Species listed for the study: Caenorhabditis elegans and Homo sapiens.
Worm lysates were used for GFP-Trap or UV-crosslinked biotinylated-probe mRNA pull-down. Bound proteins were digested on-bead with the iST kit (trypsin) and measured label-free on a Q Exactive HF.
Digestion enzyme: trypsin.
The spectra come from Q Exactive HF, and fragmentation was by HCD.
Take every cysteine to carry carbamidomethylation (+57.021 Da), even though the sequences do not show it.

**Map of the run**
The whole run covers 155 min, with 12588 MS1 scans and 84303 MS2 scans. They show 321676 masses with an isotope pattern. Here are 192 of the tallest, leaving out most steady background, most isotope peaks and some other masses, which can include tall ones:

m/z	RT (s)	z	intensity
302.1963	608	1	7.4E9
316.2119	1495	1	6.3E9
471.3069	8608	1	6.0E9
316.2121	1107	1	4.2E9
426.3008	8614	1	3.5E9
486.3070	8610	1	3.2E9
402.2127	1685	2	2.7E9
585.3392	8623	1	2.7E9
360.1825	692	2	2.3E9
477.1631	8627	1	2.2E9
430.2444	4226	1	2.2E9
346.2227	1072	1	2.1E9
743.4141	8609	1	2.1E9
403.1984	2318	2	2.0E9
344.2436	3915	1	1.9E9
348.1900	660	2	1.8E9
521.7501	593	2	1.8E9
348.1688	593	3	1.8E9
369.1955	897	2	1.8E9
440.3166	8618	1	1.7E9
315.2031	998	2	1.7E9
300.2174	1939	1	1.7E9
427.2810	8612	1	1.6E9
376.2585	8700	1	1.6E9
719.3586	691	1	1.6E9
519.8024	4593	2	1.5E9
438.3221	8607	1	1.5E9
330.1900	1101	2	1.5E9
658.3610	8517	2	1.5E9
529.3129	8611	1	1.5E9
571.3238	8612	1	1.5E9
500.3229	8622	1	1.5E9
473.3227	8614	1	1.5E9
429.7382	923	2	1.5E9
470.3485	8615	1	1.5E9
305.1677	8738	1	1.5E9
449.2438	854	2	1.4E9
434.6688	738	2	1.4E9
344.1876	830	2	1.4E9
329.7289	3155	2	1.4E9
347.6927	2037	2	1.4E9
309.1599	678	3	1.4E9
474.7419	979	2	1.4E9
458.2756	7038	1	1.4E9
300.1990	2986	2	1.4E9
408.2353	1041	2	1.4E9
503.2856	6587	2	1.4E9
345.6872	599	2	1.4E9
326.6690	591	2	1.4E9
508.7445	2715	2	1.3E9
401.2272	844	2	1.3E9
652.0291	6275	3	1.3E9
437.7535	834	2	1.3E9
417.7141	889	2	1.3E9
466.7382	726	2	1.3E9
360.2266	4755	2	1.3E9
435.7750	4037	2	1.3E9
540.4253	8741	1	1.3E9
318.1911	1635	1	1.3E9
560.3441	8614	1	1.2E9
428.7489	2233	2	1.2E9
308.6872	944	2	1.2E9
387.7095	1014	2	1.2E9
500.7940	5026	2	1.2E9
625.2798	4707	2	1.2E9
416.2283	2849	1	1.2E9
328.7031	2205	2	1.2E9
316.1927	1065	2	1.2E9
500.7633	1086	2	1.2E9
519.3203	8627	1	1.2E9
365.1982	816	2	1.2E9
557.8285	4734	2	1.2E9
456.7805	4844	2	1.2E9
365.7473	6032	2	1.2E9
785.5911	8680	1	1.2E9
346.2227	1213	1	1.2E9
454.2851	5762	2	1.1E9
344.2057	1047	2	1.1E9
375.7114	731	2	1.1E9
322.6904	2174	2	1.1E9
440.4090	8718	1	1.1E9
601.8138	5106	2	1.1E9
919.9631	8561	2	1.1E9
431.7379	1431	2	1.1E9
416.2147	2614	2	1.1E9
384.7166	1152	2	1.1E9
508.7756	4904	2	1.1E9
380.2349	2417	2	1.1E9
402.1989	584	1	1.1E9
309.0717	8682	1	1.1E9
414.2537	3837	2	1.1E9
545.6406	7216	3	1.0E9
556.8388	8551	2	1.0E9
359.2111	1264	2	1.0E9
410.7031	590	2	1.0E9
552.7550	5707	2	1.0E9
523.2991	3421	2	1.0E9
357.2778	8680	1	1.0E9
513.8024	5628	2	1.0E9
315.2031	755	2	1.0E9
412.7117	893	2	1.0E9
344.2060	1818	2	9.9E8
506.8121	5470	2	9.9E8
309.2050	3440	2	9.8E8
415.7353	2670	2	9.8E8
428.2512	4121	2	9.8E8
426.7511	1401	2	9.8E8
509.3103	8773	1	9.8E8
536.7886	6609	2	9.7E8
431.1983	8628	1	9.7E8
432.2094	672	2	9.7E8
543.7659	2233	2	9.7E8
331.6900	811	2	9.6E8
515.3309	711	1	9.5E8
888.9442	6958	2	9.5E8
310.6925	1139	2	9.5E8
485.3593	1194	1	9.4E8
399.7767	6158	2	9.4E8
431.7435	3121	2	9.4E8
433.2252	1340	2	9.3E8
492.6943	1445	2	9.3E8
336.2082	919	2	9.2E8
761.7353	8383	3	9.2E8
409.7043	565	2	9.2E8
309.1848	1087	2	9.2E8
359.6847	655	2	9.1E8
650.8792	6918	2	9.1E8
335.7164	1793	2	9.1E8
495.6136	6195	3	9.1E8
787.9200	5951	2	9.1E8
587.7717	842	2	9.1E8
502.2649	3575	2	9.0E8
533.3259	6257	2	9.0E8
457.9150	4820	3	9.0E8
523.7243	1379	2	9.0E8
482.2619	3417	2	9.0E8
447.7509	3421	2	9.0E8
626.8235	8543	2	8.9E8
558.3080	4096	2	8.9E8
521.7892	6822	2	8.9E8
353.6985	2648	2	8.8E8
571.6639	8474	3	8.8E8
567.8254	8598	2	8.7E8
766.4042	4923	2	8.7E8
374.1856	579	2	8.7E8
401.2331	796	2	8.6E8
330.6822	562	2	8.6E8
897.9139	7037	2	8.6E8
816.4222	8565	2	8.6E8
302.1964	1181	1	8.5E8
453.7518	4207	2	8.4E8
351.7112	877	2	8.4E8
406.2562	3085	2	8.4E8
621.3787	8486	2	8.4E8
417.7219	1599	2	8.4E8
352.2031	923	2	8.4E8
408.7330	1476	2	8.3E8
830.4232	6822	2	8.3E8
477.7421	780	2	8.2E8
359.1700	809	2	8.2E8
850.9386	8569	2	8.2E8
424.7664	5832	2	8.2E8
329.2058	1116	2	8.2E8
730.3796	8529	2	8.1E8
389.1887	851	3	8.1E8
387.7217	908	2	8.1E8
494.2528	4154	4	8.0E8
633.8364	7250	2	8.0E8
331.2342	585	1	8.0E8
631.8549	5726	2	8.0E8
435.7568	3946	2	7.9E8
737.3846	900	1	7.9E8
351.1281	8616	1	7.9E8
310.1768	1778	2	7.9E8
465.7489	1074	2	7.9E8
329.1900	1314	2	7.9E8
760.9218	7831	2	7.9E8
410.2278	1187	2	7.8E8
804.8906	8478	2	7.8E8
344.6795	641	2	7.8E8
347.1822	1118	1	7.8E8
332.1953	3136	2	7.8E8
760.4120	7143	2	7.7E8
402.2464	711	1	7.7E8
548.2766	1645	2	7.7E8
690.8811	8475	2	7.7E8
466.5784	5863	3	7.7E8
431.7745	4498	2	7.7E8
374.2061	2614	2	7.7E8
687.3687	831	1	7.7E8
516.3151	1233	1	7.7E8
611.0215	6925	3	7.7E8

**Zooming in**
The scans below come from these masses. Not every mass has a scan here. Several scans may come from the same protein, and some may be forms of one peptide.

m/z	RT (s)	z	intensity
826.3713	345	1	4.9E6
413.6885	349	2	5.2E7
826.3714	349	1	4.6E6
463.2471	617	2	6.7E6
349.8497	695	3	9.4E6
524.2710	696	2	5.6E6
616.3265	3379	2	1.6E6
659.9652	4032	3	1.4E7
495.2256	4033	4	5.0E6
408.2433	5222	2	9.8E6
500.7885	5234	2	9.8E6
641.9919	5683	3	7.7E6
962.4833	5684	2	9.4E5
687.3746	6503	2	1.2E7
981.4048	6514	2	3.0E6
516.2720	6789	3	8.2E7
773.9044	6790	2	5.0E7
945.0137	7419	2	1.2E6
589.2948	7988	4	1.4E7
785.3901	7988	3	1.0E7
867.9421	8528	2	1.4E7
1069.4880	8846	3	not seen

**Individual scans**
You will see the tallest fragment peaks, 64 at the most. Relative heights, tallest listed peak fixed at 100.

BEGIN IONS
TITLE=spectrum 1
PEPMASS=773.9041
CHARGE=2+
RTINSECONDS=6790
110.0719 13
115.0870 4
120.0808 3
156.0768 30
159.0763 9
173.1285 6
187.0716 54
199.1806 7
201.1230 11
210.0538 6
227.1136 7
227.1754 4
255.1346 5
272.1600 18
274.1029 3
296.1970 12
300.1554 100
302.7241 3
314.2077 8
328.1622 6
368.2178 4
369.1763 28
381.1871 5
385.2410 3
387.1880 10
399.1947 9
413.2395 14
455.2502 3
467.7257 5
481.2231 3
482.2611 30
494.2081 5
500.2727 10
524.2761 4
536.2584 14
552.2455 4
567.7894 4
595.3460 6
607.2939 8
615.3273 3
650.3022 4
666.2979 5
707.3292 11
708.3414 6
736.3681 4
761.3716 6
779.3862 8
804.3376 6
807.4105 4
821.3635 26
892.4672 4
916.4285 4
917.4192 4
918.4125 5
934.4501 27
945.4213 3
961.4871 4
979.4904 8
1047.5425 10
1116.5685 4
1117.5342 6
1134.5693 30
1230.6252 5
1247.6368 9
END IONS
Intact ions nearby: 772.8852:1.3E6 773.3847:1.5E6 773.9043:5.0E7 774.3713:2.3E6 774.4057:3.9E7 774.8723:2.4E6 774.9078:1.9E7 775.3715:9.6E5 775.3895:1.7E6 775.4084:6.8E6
Proposed peptide: DALLSIINGNHATAH (confidence 99%)
Source protein: Annexin (nex-1, G5EEA8)
Fragment matches:
156.0768: y1 +H
227.1136: y2 +A
328.1622: y3 +T
399.1947: y4 +A
536.2584: y5 +H
650.3022: y6 +N
707.3292: y7 +G
821.3635: y8 +N
934.4501: y9 +I
467.7257: y9(2+)
1047.5425: y10 +I
524.2761: y10(2+)
1134.5693: y11 +S
567.7894: y11(2+)
1247.6368: y12 +L
187.0716: b2 +DA
300.1554: b3 +L
413.2395: b4 +L
500.2727: b5 +S
381.1871: y4-H2O
804.3376: y8-NH3
916.4285: y9-H2O
917.4192: y9-NH3
1116.5685: y11-H2O
1117.5342: y11-NH3
1230.6252: y12-NH3
615.3273: y12-H2O(2+)
482.2611: b5-H2O
595.3460: b6-H2O
159.0763: a2
272.1600: a3
173.1285: LS-CO internal
199.1806: LL-CO internal
201.1230: LS internal
227.1754: LL internal
296.1970: LLS-H2O internal
314.2077: LLS internal
110.0719: imm. H

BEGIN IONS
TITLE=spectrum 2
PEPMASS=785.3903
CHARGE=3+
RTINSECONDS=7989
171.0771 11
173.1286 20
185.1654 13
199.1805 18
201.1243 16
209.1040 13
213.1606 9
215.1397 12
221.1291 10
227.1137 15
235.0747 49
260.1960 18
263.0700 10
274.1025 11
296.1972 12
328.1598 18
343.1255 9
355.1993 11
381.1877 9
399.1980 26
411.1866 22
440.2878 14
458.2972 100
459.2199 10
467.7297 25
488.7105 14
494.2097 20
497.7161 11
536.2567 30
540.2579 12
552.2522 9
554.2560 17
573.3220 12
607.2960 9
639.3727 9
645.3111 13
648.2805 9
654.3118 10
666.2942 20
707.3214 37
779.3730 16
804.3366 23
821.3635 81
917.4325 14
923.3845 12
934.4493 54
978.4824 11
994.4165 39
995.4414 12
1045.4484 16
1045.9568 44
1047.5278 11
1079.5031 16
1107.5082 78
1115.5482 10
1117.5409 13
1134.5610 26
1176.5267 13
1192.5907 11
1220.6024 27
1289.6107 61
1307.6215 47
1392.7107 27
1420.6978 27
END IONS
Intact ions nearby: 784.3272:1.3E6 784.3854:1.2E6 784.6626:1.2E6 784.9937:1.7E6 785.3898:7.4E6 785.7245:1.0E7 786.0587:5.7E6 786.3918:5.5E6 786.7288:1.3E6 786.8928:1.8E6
Compared with scan 1, the neutral mass is about 807.36 Da heavier. Shared peaks include scan 1's y4, y5, y7, y8, y9, y9(2+), y10 and y11. Moved by the same mass: scan 1's b2 to 994.4165 (b10 here), b3 to 1107.5082 (b11 here), b4 to 1220.6024 (b12 here), b5 to 1307.6215 (b13 here).
Proposed peptide: GDTSGAYRDALLSIINGNHATAH (confidence 99%)
Source protein: Annexin (nex-1, G5EEA8)
Fragment matches:
227.1137: y2 +AH
328.1598: y3 +T
399.1980: y4 +A
536.2567: y5 +H
707.3214: y7 +GN
821.3635: y8 +N
411.1866: y8(2+)
934.4493: y9 +I
467.7297: y9(2+)
1047.5278: y10 +I
1134.5610: y11 +S
274.1025: b3 +GDT
923.3845: b9
994.4165: b10 +A
497.7161: b10(2+)
1107.5082: b11 +L
554.2560: b11(2+)
1220.6024: b12 +L
1307.6215: b13 +S
654.3118: b13(2+)
1420.6978: b14 +I
978.4824: b19(2+)
209.1040: y2-H2O
381.1877: y4-H2O
804.3366: y8-NH3
917.4325: y9-NH3
459.2199: y9-NH3(2+)
1117.5409: y11-NH3
343.1255: b4-H2O
488.7105: b10-H2O(2+)
1289.6107: b13-H2O
645.3111: b13-H2O(2+)
1079.5031: a11
1192.5907: a12
1392.7107: a14
779.3730: precursor-H2O(3+)
173.1286: LS-CO internal
201.1243: LS internal

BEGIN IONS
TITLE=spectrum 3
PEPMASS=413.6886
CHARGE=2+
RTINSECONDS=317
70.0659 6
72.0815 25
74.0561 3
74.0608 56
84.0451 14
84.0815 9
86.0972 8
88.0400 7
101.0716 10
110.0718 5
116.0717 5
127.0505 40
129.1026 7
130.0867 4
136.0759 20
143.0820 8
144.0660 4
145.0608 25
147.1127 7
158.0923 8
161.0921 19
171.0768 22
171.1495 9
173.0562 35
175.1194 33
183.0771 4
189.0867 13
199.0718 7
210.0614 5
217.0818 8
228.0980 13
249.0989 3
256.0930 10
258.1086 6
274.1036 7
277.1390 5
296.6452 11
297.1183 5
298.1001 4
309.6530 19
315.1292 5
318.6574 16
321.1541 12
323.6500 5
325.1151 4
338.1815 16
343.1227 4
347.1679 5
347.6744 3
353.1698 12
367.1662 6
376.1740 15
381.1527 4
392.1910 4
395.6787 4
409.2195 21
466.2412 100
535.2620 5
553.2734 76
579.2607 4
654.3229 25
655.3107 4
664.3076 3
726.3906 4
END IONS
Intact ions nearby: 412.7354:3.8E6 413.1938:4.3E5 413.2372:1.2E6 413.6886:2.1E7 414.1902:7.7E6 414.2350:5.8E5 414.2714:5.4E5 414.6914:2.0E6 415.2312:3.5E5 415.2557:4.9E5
Proposed peptide: GDTSGAYR (confidence 99%)
Source protein: Annexin (nex-1, G5EEA8)
Fragment matches:
175.1194: y1 +R
338.1815: y2 +Y
409.2195: y3 +A
466.2412: y4 +G
553.2734: y5 +S
277.1390: y5(2+)
654.3229: y6 +T
173.0562: b2 +GD
274.1036: b3 +T
158.0923: y1-NH3
321.1541: y2-NH3
392.1910: y3-NH3
535.2620: y5-H2O
318.6574: y6-H2O(2+)
376.1740: y7-H2O(2+)
256.0930: b3-H2O
343.1227: b4-H2O
145.0608: a2
161.0921: TS-CO internal
171.0768: TS-H2O internal
189.0867: TS internal
199.0718: DT-H2O internal
217.0818: DT internal
74.0608: imm. T
88.0400: imm. D
136.0759: imm. Y

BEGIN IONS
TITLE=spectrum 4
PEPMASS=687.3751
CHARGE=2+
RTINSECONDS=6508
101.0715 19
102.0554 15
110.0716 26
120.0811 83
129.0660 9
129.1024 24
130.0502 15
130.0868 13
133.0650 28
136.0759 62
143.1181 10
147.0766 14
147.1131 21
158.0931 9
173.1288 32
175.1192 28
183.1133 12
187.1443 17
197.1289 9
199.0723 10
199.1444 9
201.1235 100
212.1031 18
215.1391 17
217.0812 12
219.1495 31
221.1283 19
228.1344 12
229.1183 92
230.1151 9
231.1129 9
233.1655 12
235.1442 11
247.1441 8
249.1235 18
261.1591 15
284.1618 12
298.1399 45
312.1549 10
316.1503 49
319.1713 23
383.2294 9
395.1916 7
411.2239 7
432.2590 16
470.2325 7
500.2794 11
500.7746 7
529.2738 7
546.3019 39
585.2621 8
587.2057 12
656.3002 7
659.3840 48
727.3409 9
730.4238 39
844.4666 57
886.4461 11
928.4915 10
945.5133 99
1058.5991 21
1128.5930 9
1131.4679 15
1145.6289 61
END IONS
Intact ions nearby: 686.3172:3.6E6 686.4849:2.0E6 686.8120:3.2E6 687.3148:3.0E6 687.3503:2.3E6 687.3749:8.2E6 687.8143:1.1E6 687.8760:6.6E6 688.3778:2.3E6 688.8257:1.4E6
Proposed peptide: VESLTNALNLGSR (confidence 99%)
Source protein: Long-chain-fatty-acid--CoA ligase (acs-5, Q9XWD1)
Fragment matches:
175.1192: y1 +R
319.1713: y3 +GS
432.2590: y4 +L
546.3019: y5 +N
659.3840: y6 +L
730.4238: y7 +A
844.4666: y8 +N
945.5133: y9 +T
1058.5991: y10 +L
1145.6289: y11 +S
229.1183: b2 +VE
316.1503: b3 +S
158.0931: y1-NH3
529.2738: y5-NH3
928.4915: y9-NH3
1128.5930: y11-NH3
298.1399: b3-H2O
411.2239: b4-H2O
201.1235: a2
187.1443: LT-CO internal
197.1289: LT-H2O internal
199.0723: ES-H2O internal
215.1391: LT internal
217.0812: ES internal
228.1344: LN internal
102.0554: imm. E

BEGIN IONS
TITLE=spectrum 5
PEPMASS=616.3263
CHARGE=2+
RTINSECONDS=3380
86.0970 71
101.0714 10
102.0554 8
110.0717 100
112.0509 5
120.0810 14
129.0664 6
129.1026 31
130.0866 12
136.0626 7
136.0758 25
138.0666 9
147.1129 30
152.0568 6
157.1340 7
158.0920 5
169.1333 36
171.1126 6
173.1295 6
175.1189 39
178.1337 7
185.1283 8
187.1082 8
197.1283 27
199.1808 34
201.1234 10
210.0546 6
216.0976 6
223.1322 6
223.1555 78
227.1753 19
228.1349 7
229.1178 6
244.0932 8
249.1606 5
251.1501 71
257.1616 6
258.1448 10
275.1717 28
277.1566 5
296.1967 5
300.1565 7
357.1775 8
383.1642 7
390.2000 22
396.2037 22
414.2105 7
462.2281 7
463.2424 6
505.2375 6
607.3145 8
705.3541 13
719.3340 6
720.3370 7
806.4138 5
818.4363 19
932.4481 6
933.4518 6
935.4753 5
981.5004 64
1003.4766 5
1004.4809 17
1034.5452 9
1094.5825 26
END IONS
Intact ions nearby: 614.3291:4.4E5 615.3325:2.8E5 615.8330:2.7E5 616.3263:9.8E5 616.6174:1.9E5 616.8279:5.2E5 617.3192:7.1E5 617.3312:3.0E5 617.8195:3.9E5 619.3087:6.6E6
Proposed peptide: HLYLTVSQDR (confidence 99%)
Source protein: Alpha-(1,3)-fucosyltransferase fut-3 (fut-3, G5EFP5)
Fragment matches:
175.1189: y1 +R
505.2375: y4 +SQD
705.3541: y6 +TV
818.4363: y7 +L
981.5004: y8 +Y
1094.5825: y9 +L
251.1501: b2 +HL
414.2105: b3 +Y
158.0920: y1-NH3
396.2037: b3-H2O
463.2424: b8-NH3(2+)
223.1555: a2
607.3145: precursor-H2O(2+)
173.1295: TV-CO internal
187.1082: VS internal
201.1234: TV internal
216.0976: SQ internal
244.0932: QD internal
249.1606: LY-CO internal
277.1566: LY internal
86.0970: imm. L/I
101.0714: imm. Q
110.0717: imm. H
136.0758: imm. Y

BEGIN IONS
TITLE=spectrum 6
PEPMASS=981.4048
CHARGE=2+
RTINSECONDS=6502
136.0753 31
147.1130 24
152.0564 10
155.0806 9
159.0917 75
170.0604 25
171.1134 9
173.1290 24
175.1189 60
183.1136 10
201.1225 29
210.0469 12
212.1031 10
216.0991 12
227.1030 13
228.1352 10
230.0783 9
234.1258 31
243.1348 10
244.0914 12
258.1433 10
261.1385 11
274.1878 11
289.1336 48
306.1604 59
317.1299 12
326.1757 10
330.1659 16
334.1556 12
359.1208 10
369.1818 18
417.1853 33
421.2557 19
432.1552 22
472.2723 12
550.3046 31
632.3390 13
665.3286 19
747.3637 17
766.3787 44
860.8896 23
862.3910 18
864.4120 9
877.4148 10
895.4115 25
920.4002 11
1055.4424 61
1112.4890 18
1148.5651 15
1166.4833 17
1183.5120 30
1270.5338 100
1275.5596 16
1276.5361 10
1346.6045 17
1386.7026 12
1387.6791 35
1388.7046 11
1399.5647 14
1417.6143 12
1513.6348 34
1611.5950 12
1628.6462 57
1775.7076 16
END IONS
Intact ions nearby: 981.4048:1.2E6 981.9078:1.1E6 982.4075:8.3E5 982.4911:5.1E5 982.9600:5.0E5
Proposed peptide: WFDNESQCETDEFVR (confidence 99%)
Source protein: Alpha-(1,3)-fucosyltransferase fut-3 (fut-3, G5EFP5)
Fragment matches:
175.1189: y1 +R
274.1878: y2 +V
421.2557: y3 +F
550.3046: y4 +E
665.3286: y5 +D
766.3787: y6 +T
895.4115: y7 +E
1055.4424: y8 +C
1183.5120: y9 +Q
1270.5338: y10 +S
1399.5647: y11 +E
1513.6348: y12 +N
1628.6462: y13 +D
1775.7076: y14 +F
334.1556: b2 +WF
877.4148: y7-H2O
1166.4833: y9-NH3
1611.5950: y13-NH3
306.1604: a2
216.0991: SQ internal
230.0783: DN internal
244.0914: NE internal
359.1208: DNE internal
159.0917: imm. W

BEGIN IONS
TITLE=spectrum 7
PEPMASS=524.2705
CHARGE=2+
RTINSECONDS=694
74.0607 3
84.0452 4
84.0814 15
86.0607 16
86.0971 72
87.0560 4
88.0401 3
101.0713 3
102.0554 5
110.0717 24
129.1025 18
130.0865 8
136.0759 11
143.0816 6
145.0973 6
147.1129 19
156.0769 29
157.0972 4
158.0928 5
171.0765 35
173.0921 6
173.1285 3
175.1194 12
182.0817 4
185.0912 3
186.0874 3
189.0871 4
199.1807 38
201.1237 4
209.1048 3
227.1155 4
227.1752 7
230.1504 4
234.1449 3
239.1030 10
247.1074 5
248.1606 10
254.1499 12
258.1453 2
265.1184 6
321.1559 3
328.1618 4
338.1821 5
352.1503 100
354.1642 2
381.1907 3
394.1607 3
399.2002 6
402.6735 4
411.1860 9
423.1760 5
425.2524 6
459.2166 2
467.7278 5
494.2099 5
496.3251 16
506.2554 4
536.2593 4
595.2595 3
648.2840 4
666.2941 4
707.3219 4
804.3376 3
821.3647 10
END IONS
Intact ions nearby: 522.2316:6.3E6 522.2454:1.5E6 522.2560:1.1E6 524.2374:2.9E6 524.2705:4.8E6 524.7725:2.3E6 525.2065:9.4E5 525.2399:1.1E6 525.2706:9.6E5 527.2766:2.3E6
Relative to scan 1, this peptide measures about 499.27 Da lighter. Recurring here: that scan's y1, y2, y3, y4, y5, y7, y8 and y9(2+).
Proposed peptide: IINGNHATAH (confidence 99%)
Source protein: Annexin (nex-1, G5EEA8)
Fragment matches:
156.0769: y1 +H
227.1155: y2 +A
328.1618: y3 +T
399.2002: y4 +A
536.2593: y5 +H
707.3219: y7 +GN
354.1642: y7(2+)
821.3647: y8 +N
411.1860: y8(2+)
467.7278: y9(2+) +I
227.1752: b2 +II
209.1048: y2-H2O
381.1907: y4-H2O
804.3376: y8-NH3
402.6735: y8-NH3(2+)
459.2166: y9-NH3(2+)
199.1807: a2
423.1760: NGNH internal
74.0607: imm. T
86.0971: imm. L/I
87.0560: imm. N
110.0717: imm. H

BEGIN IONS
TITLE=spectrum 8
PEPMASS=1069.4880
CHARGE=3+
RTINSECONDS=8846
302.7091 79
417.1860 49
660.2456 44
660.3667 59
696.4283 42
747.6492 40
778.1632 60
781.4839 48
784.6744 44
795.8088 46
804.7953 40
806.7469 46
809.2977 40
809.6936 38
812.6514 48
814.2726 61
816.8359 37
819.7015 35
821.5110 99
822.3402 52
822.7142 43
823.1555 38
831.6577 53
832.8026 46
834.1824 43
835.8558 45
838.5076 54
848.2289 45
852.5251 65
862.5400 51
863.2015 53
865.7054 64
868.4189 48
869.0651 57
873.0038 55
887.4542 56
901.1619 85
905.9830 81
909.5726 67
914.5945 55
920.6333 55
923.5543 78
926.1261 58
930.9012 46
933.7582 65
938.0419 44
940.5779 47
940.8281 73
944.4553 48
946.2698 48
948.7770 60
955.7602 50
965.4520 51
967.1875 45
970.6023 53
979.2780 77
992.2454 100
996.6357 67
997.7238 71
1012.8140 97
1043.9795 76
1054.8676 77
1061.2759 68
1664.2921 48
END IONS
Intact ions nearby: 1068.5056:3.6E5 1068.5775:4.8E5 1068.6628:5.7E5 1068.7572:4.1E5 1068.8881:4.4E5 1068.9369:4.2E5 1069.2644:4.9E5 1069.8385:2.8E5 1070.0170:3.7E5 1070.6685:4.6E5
Proposed peptide: no confident match

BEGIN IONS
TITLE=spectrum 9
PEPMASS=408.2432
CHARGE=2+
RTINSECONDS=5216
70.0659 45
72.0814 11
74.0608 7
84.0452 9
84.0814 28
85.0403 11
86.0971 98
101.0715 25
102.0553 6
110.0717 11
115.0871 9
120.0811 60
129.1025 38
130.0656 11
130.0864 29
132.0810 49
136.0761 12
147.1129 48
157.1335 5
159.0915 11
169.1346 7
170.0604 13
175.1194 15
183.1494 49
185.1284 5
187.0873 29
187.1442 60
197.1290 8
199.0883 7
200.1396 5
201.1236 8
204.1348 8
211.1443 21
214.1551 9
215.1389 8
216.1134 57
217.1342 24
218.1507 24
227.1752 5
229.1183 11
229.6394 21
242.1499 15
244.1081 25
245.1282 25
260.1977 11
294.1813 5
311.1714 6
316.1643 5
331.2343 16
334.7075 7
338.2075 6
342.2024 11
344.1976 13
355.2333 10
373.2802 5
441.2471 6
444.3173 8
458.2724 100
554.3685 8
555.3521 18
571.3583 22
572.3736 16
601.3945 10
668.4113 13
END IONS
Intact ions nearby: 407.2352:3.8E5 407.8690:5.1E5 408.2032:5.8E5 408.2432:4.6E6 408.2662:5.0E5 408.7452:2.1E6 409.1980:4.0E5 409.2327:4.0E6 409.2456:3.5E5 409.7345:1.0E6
Proposed peptide: FPLPVSR (confidence 90%)
Source protein: Alpha-(1,3)-fucosyltransferase fut-3 (fut-3, G5EFP5)
Fragment matches:
175.1194: y1 +R
458.2724: y4 +PVS
229.6394: y4(2+)
571.3583: y5 +L
668.4113: y6 +P
334.7075: y6(2+)
245.1282: b2 +FP
344.1976: y3-NH3
441.2471: y4-NH3
217.1342: a2
70.0659: imm. P
72.0814: imm. V
86.0971: imm. L/I
120.0811: imm. F

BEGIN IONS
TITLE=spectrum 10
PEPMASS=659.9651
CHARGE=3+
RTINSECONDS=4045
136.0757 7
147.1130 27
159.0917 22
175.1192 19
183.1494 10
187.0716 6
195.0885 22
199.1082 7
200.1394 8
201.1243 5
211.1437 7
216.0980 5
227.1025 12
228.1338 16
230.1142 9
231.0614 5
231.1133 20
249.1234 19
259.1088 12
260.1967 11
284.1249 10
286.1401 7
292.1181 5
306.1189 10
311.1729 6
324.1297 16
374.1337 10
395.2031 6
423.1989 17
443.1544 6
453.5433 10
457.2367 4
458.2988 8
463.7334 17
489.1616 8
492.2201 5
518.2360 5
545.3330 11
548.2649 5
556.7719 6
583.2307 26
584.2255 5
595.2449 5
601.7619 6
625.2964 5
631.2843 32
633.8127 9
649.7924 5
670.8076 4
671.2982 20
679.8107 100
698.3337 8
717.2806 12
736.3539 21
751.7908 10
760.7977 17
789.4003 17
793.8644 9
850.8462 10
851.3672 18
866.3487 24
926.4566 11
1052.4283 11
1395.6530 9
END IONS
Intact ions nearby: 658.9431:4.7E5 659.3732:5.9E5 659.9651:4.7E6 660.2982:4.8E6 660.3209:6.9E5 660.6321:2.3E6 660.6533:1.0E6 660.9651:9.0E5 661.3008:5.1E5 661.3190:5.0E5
Proposed peptide: HGEVCPADWHEDSPTIK (confidence 99%)
Source protein: Probable peroxiredoxin prdx-3 (prdx-3, Q21824)
Fragment matches:
147.1130: y1 +K
260.1967: y2 +I
458.2988: y4 +PT
545.3330: y5 +S
789.4003: y7 +ED
395.2031: y7(2+)
926.4566: y8 +H
463.7334: y8(2+)
556.7719: y9(2+) +W
1395.6530: y12 +PAD
698.3337: y12(2+)
195.0885: b2 +HG
324.1297: b3 +E
423.1989: b4 +V
583.2307: b5 +C
292.1181: b5(2+)
866.3487: b8 +PAD
1052.4283: b9 +W
595.2449: b10(2+) +H
717.2806: b12(2+) +ED
760.7977: b13(2+) +S
548.2649: y9-NH3(2+)
306.1189: b3-H2O
751.7908: b13-H2O(2+)
850.8462: b15-H2O(2+)
187.0716: GE internal
199.1082: PT internal
284.1249: PAD internal
286.1401: GEV internal
159.0917: imm. W

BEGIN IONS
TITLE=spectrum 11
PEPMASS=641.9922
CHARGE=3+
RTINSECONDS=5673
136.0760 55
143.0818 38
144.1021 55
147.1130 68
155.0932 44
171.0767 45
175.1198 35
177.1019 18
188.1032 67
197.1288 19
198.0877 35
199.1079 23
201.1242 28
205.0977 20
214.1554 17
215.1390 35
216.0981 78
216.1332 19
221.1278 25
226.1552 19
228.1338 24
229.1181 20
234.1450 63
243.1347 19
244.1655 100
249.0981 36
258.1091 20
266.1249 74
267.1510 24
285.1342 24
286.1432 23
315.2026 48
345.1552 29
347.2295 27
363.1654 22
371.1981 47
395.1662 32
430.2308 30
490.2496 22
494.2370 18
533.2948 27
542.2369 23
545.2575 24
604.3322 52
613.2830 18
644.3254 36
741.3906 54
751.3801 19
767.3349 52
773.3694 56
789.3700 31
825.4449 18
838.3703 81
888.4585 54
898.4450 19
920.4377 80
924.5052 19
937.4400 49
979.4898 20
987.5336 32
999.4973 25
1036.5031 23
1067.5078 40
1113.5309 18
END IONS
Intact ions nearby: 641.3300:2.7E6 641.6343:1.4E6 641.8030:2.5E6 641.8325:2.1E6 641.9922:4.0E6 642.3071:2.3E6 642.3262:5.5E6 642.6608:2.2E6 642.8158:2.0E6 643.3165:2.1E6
Proposed peptide: HQLDSADAVVFHAADISK (confidence 99%)
Source protein: Alpha-(1,3)-fucosyltransferase fut-3 (fut-3, G5EFP5)
Fragment matches:
147.1130: y1 +K
234.1450: y2 +S
347.2295: y3 +I
533.2948: y5 +AD
267.1510: y5(2+)
604.3322: y6 +A
741.3906: y7 +H
371.1981: y7(2+)
888.4585: y8 +F
987.5336: y9 +V
266.1249: b2 +HQ
494.2370: b4 +LD
767.3349: b7 +SAD
838.3703: b8 +A
937.4400: b9 +V
1036.5031: b10 +V
789.3700: b15(2+)
216.1332: y2-H2O
249.0981: b2-NH3
258.1091: ADA internal
395.1662: HAAD internal
Another precursor seems to contribute: NTFFEVDDAPK, 2+, precursor 641.80. Ions: b2 216.0981, y2 244.1655, y3 315.2026, b3 363.1654, y4 430.2308, y5 545.2575, y6 644.3254, y7 773.3694, y8 920.4377, y9 1067.5078

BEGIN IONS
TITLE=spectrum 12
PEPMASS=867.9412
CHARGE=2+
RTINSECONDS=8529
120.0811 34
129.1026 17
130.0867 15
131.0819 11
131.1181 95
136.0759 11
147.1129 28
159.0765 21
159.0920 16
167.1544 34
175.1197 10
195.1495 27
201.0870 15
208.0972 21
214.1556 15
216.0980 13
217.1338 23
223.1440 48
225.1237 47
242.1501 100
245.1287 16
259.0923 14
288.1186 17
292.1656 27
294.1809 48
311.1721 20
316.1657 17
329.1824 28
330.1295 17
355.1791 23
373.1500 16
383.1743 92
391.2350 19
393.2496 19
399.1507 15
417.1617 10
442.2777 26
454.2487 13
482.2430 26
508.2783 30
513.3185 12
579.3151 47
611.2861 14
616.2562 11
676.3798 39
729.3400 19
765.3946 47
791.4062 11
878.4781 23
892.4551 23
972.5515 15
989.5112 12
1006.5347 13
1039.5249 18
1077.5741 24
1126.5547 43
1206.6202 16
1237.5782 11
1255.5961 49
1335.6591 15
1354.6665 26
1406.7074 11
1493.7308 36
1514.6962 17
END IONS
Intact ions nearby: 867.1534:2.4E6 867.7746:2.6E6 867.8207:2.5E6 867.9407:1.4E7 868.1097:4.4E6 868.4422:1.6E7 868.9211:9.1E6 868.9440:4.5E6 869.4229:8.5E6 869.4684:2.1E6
Proposed peptide: LQSAEEAQLWADVFK (confidence 99%)
Source protein: Bifunctional glyoxylate cycle protein (icl-1, Q10663)
Fragment matches:
147.1129: y1 +K
294.1809: y2 +F
393.2496: y3 +V
508.2783: y4 +D
579.3151: y5 +A
765.3946: y6 +W
878.4781: y7 +L
1006.5347: y8 +Q
1077.5741: y9 +A
1206.6202: y10 +E
1335.6591: y11 +E
1406.7074: y12 +A
1493.7308: y13 +S
242.1501: b2 +LQ
329.1824: b3 +S
729.3400: b7
129.1026: y1-H2O
130.0867: y1-NH3
989.5112: y8-NH3
225.1237: b2-NH3
311.1721: b3-H2O
214.1556: a2
131.0819: SA-CO internal
159.0765: SA internal
201.0870: AE internal
216.0980: QS internal
259.0923: EE internal
288.1186: SAE internal
330.1295: AEE internal
373.1500: WAD internal
417.1617: SAEE internal
120.0811: imm. F
159.0920: imm. W

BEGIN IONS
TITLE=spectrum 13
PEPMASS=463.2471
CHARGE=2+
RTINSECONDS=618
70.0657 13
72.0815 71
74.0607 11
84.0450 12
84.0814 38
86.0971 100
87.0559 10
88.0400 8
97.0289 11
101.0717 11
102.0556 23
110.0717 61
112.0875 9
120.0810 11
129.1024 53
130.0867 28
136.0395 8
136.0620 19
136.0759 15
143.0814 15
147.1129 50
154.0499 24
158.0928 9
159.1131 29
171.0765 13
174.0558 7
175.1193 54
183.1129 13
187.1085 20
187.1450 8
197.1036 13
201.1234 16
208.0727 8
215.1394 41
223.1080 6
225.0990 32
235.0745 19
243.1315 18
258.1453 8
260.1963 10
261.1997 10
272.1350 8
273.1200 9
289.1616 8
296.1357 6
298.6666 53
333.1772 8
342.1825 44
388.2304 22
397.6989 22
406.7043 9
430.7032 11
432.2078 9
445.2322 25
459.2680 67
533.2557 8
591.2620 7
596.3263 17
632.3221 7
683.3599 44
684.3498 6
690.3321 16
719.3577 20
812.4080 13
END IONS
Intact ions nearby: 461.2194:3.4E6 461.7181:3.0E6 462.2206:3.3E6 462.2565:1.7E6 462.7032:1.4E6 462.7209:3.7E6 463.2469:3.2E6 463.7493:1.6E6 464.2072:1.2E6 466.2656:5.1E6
Proposed peptide: LESHAVNR (confidence 99%)
Source protein: Transmembrane protein (CELE_F55A12.2, H2KYZ8)
Fragment matches:
175.1193: y1 +R
289.1616: y2 +N
388.2304: y3 +V
459.2680: y4 +A
596.3263: y5 +H
298.6666: y5(2+)
683.3599: y6 +S
342.1825: y6(2+)
812.4080: y7 +E
406.7043: y7(2+)
243.1315: b2 +LE
158.0928: y1-NH3
272.1350: y2-NH3
333.1772: y6-H2O(2+)
397.6989: y7-H2O(2+)
215.1394: a2
197.1036: SH-CO internal
225.0990: SH internal
296.1357: SHA internal
72.0815: imm. V
84.0450: imm. E-H2O
86.0971: imm. L/I
87.0559: imm. N
102.0556: imm. E
110.0717: imm. H
112.0875: imm. R-NH3

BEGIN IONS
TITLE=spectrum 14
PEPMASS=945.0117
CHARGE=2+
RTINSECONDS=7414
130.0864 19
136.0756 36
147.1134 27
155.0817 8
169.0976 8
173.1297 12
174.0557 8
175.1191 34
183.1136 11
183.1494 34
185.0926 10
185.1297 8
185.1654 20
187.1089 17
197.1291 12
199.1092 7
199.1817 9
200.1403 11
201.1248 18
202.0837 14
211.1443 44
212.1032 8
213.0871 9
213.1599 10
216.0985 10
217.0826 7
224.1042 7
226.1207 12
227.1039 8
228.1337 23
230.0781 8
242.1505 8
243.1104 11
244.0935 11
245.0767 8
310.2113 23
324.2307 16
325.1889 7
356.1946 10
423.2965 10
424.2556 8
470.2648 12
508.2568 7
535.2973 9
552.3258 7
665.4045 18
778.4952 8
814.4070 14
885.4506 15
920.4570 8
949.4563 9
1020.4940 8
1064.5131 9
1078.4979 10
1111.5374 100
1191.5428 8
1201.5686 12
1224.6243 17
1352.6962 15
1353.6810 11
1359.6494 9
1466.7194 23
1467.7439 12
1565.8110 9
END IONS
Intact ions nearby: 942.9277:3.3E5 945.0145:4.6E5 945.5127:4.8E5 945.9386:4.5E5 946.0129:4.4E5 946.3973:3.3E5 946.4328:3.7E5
Proposed peptide: IPLVNGAIPEAPENERVA (confidence 90%)
Source protein: Transmembrane protein (CELE_F55A12.2, H2KYZ8)
Fragment matches:
814.4070: y7
885.4506: y8 +A
1111.5374: y10 +PE
1224.6243: y11 +I
1352.6962: y13 +GA
1466.7194: y14 +N
1565.8110: y15 +V
211.1443: b2 +IP
324.2307: b3 +L
423.2965: b4 +V
665.4045: b7 +NGA
778.4952: b8 +I
183.1494: a2
242.1505: GAI internal
243.1104: NGA internal
310.2113: PLV internal
356.1946: NGAI internal
424.2556: PLVN internal

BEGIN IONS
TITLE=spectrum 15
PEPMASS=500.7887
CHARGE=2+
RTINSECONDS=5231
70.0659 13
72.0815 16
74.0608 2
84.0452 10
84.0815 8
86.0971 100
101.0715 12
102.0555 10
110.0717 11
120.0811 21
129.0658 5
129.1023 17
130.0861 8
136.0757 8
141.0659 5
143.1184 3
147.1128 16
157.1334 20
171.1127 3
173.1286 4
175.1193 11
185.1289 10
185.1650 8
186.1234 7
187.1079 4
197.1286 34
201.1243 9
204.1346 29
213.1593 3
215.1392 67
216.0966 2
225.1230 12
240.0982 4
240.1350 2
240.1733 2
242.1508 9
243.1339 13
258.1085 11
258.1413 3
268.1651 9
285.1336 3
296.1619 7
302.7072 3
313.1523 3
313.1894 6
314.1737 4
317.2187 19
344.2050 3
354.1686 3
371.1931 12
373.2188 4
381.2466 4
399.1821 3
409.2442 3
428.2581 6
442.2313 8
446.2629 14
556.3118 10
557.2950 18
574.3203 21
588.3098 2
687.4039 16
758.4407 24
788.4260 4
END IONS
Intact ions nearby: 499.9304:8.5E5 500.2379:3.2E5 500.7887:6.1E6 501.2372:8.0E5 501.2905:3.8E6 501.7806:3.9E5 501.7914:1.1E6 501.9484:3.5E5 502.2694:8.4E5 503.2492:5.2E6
Proposed peptide: ELALQELGK (confidence 99%)
Source protein: Alpha-(1,3)-fucosyltransferase fut-3 (fut-3, G5EFP5)
Fragment matches:
147.1128: y1 +K
204.1346: y2 +G
317.2187: y3 +L
446.2629: y4 +E
574.3203: y5 +Q
687.4039: y6 +L
344.2050: y6(2+)
758.4407: y7 +A
243.1339: b2 +EL
314.1737: b3 +A
129.1023: y1-H2O
130.0861: y1-NH3
186.1234: y2-H2O
187.1079: y2-NH3
556.3118: y5-H2O
557.2950: y5-NH3
225.1230: b2-H2O
296.1619: b3-H2O
409.2442: b4-H2O
102.0555: a1
215.1392: a2
143.1184: LG-CO internal
157.1334: LA-CO internal
171.1127: LG internal
185.1289: LA internal
240.0982: QE-H2O internal
242.1508: LQ internal
258.1085: QE internal
313.1894: ALQ internal
371.1931: LQE internal
442.2313: ALQE internal
84.0452: imm. E-H2O
84.0815: imm. K-NH3
86.0971: imm. L/I
101.0715: imm. Q

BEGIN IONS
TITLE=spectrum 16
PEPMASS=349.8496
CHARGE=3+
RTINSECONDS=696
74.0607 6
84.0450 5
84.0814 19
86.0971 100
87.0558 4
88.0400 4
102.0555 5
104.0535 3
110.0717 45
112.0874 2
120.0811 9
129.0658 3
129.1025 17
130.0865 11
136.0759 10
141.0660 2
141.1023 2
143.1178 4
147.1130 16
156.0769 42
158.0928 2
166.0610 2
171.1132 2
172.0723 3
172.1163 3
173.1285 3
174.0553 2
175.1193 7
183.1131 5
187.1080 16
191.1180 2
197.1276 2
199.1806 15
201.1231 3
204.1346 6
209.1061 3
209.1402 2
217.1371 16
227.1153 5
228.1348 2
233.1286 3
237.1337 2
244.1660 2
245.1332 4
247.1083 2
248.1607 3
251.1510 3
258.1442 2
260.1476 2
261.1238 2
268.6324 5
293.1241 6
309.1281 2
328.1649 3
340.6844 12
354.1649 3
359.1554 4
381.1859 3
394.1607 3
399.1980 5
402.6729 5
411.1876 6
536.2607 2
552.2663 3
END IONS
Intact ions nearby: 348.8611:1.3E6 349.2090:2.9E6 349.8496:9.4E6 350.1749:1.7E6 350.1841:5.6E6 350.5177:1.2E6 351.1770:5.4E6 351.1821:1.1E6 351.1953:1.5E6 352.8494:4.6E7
The same neutral mass as scan 7, in a different charge state and at about the same time. Recurring here: that scan's y1, y2, y3, y4, y5, y7(2+) and y8(2+).
Proposed peptide: IINGNHATAH (confidence 99%)
Source protein: Annexin (nex-1, G5EEA8)
Fragment matches:
156.0769: y1 +H
227.1153: y2 +A
328.1649: y3 +T
399.1980: y4 +A
536.2607: y5 +H
268.6324: y5(2+)
354.1649: y7(2+) +GN
411.1876: y8(2+) +N
381.1859: y4-H2O
402.6729: y8-NH3(2+)
199.1806: a2
172.0723: NG internal
228.1348: IN internal
74.0607: imm. T
86.0971: imm. L/I
87.0558: imm. N
110.0717: imm. H

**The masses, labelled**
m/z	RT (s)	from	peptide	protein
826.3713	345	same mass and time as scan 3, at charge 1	GDTSGAYR	nex-1
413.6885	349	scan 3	GDTSGAYR	nex-1
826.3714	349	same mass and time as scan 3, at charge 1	GDTSGAYR	nex-1
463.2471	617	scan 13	LESHAVNR	Transmembrane protein (H2KYZ8)
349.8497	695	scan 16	IINGNHATAH	nex-1
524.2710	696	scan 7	IINGNHATAH	nex-1
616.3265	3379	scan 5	HLYLTVSQDR	fut-3
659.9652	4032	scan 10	HGEVCPADWHEDSPTIK	prdx-3
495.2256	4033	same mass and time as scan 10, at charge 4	HGEVCPADWHEDSPTIK	prdx-3
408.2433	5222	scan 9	FPLPVSR	fut-3
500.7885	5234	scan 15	ELALQELGK	fut-3
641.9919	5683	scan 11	HQLDSADAVVFHAADISK	fut-3
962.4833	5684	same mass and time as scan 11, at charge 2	HQLDSADAVVFHAADISK	fut-3
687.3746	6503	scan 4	VESLTNALNLGSR	acs-5
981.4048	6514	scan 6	WFDNESQCETDEFVR	fut-3
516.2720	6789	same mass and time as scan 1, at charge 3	DALLSIINGNHATAH	nex-1
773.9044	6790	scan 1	DALLSIINGNHATAH	nex-1
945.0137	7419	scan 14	IPLVNGAIPEAPENERVA	Transmembrane protein (H2KYZ8)
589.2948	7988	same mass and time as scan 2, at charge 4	GDTSGAYRDALLSIINGNHATAH	nex-1
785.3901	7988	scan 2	GDTSGAYRDALLSIINGNHATAH	nex-1
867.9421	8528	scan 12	LQSAEEAQLWADVFK	icl-1
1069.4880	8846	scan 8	no label	-

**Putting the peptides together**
- Scans 1, 2, 3, 7 and 16: 4 peptides of Annexin (nex-1, G5EEA8). These scans cover residues 300-322 of its 322 residues.
- Scans 5, 6, 9, 11 and 15: 5 peptides of Alpha-(1,3)-fucosyltransferase fut-3 (fut-3, G5EFP5). These scans cover residues 45-54, 100-124, 215-223 and 381-395 of its 400 residues.
- Scans 13 and 14: 2 peptides of Transmembrane protein (CELE_F55A12.2, H2KYZ8). These scans cover residues 25-32 and 290-307 of its 307 residues.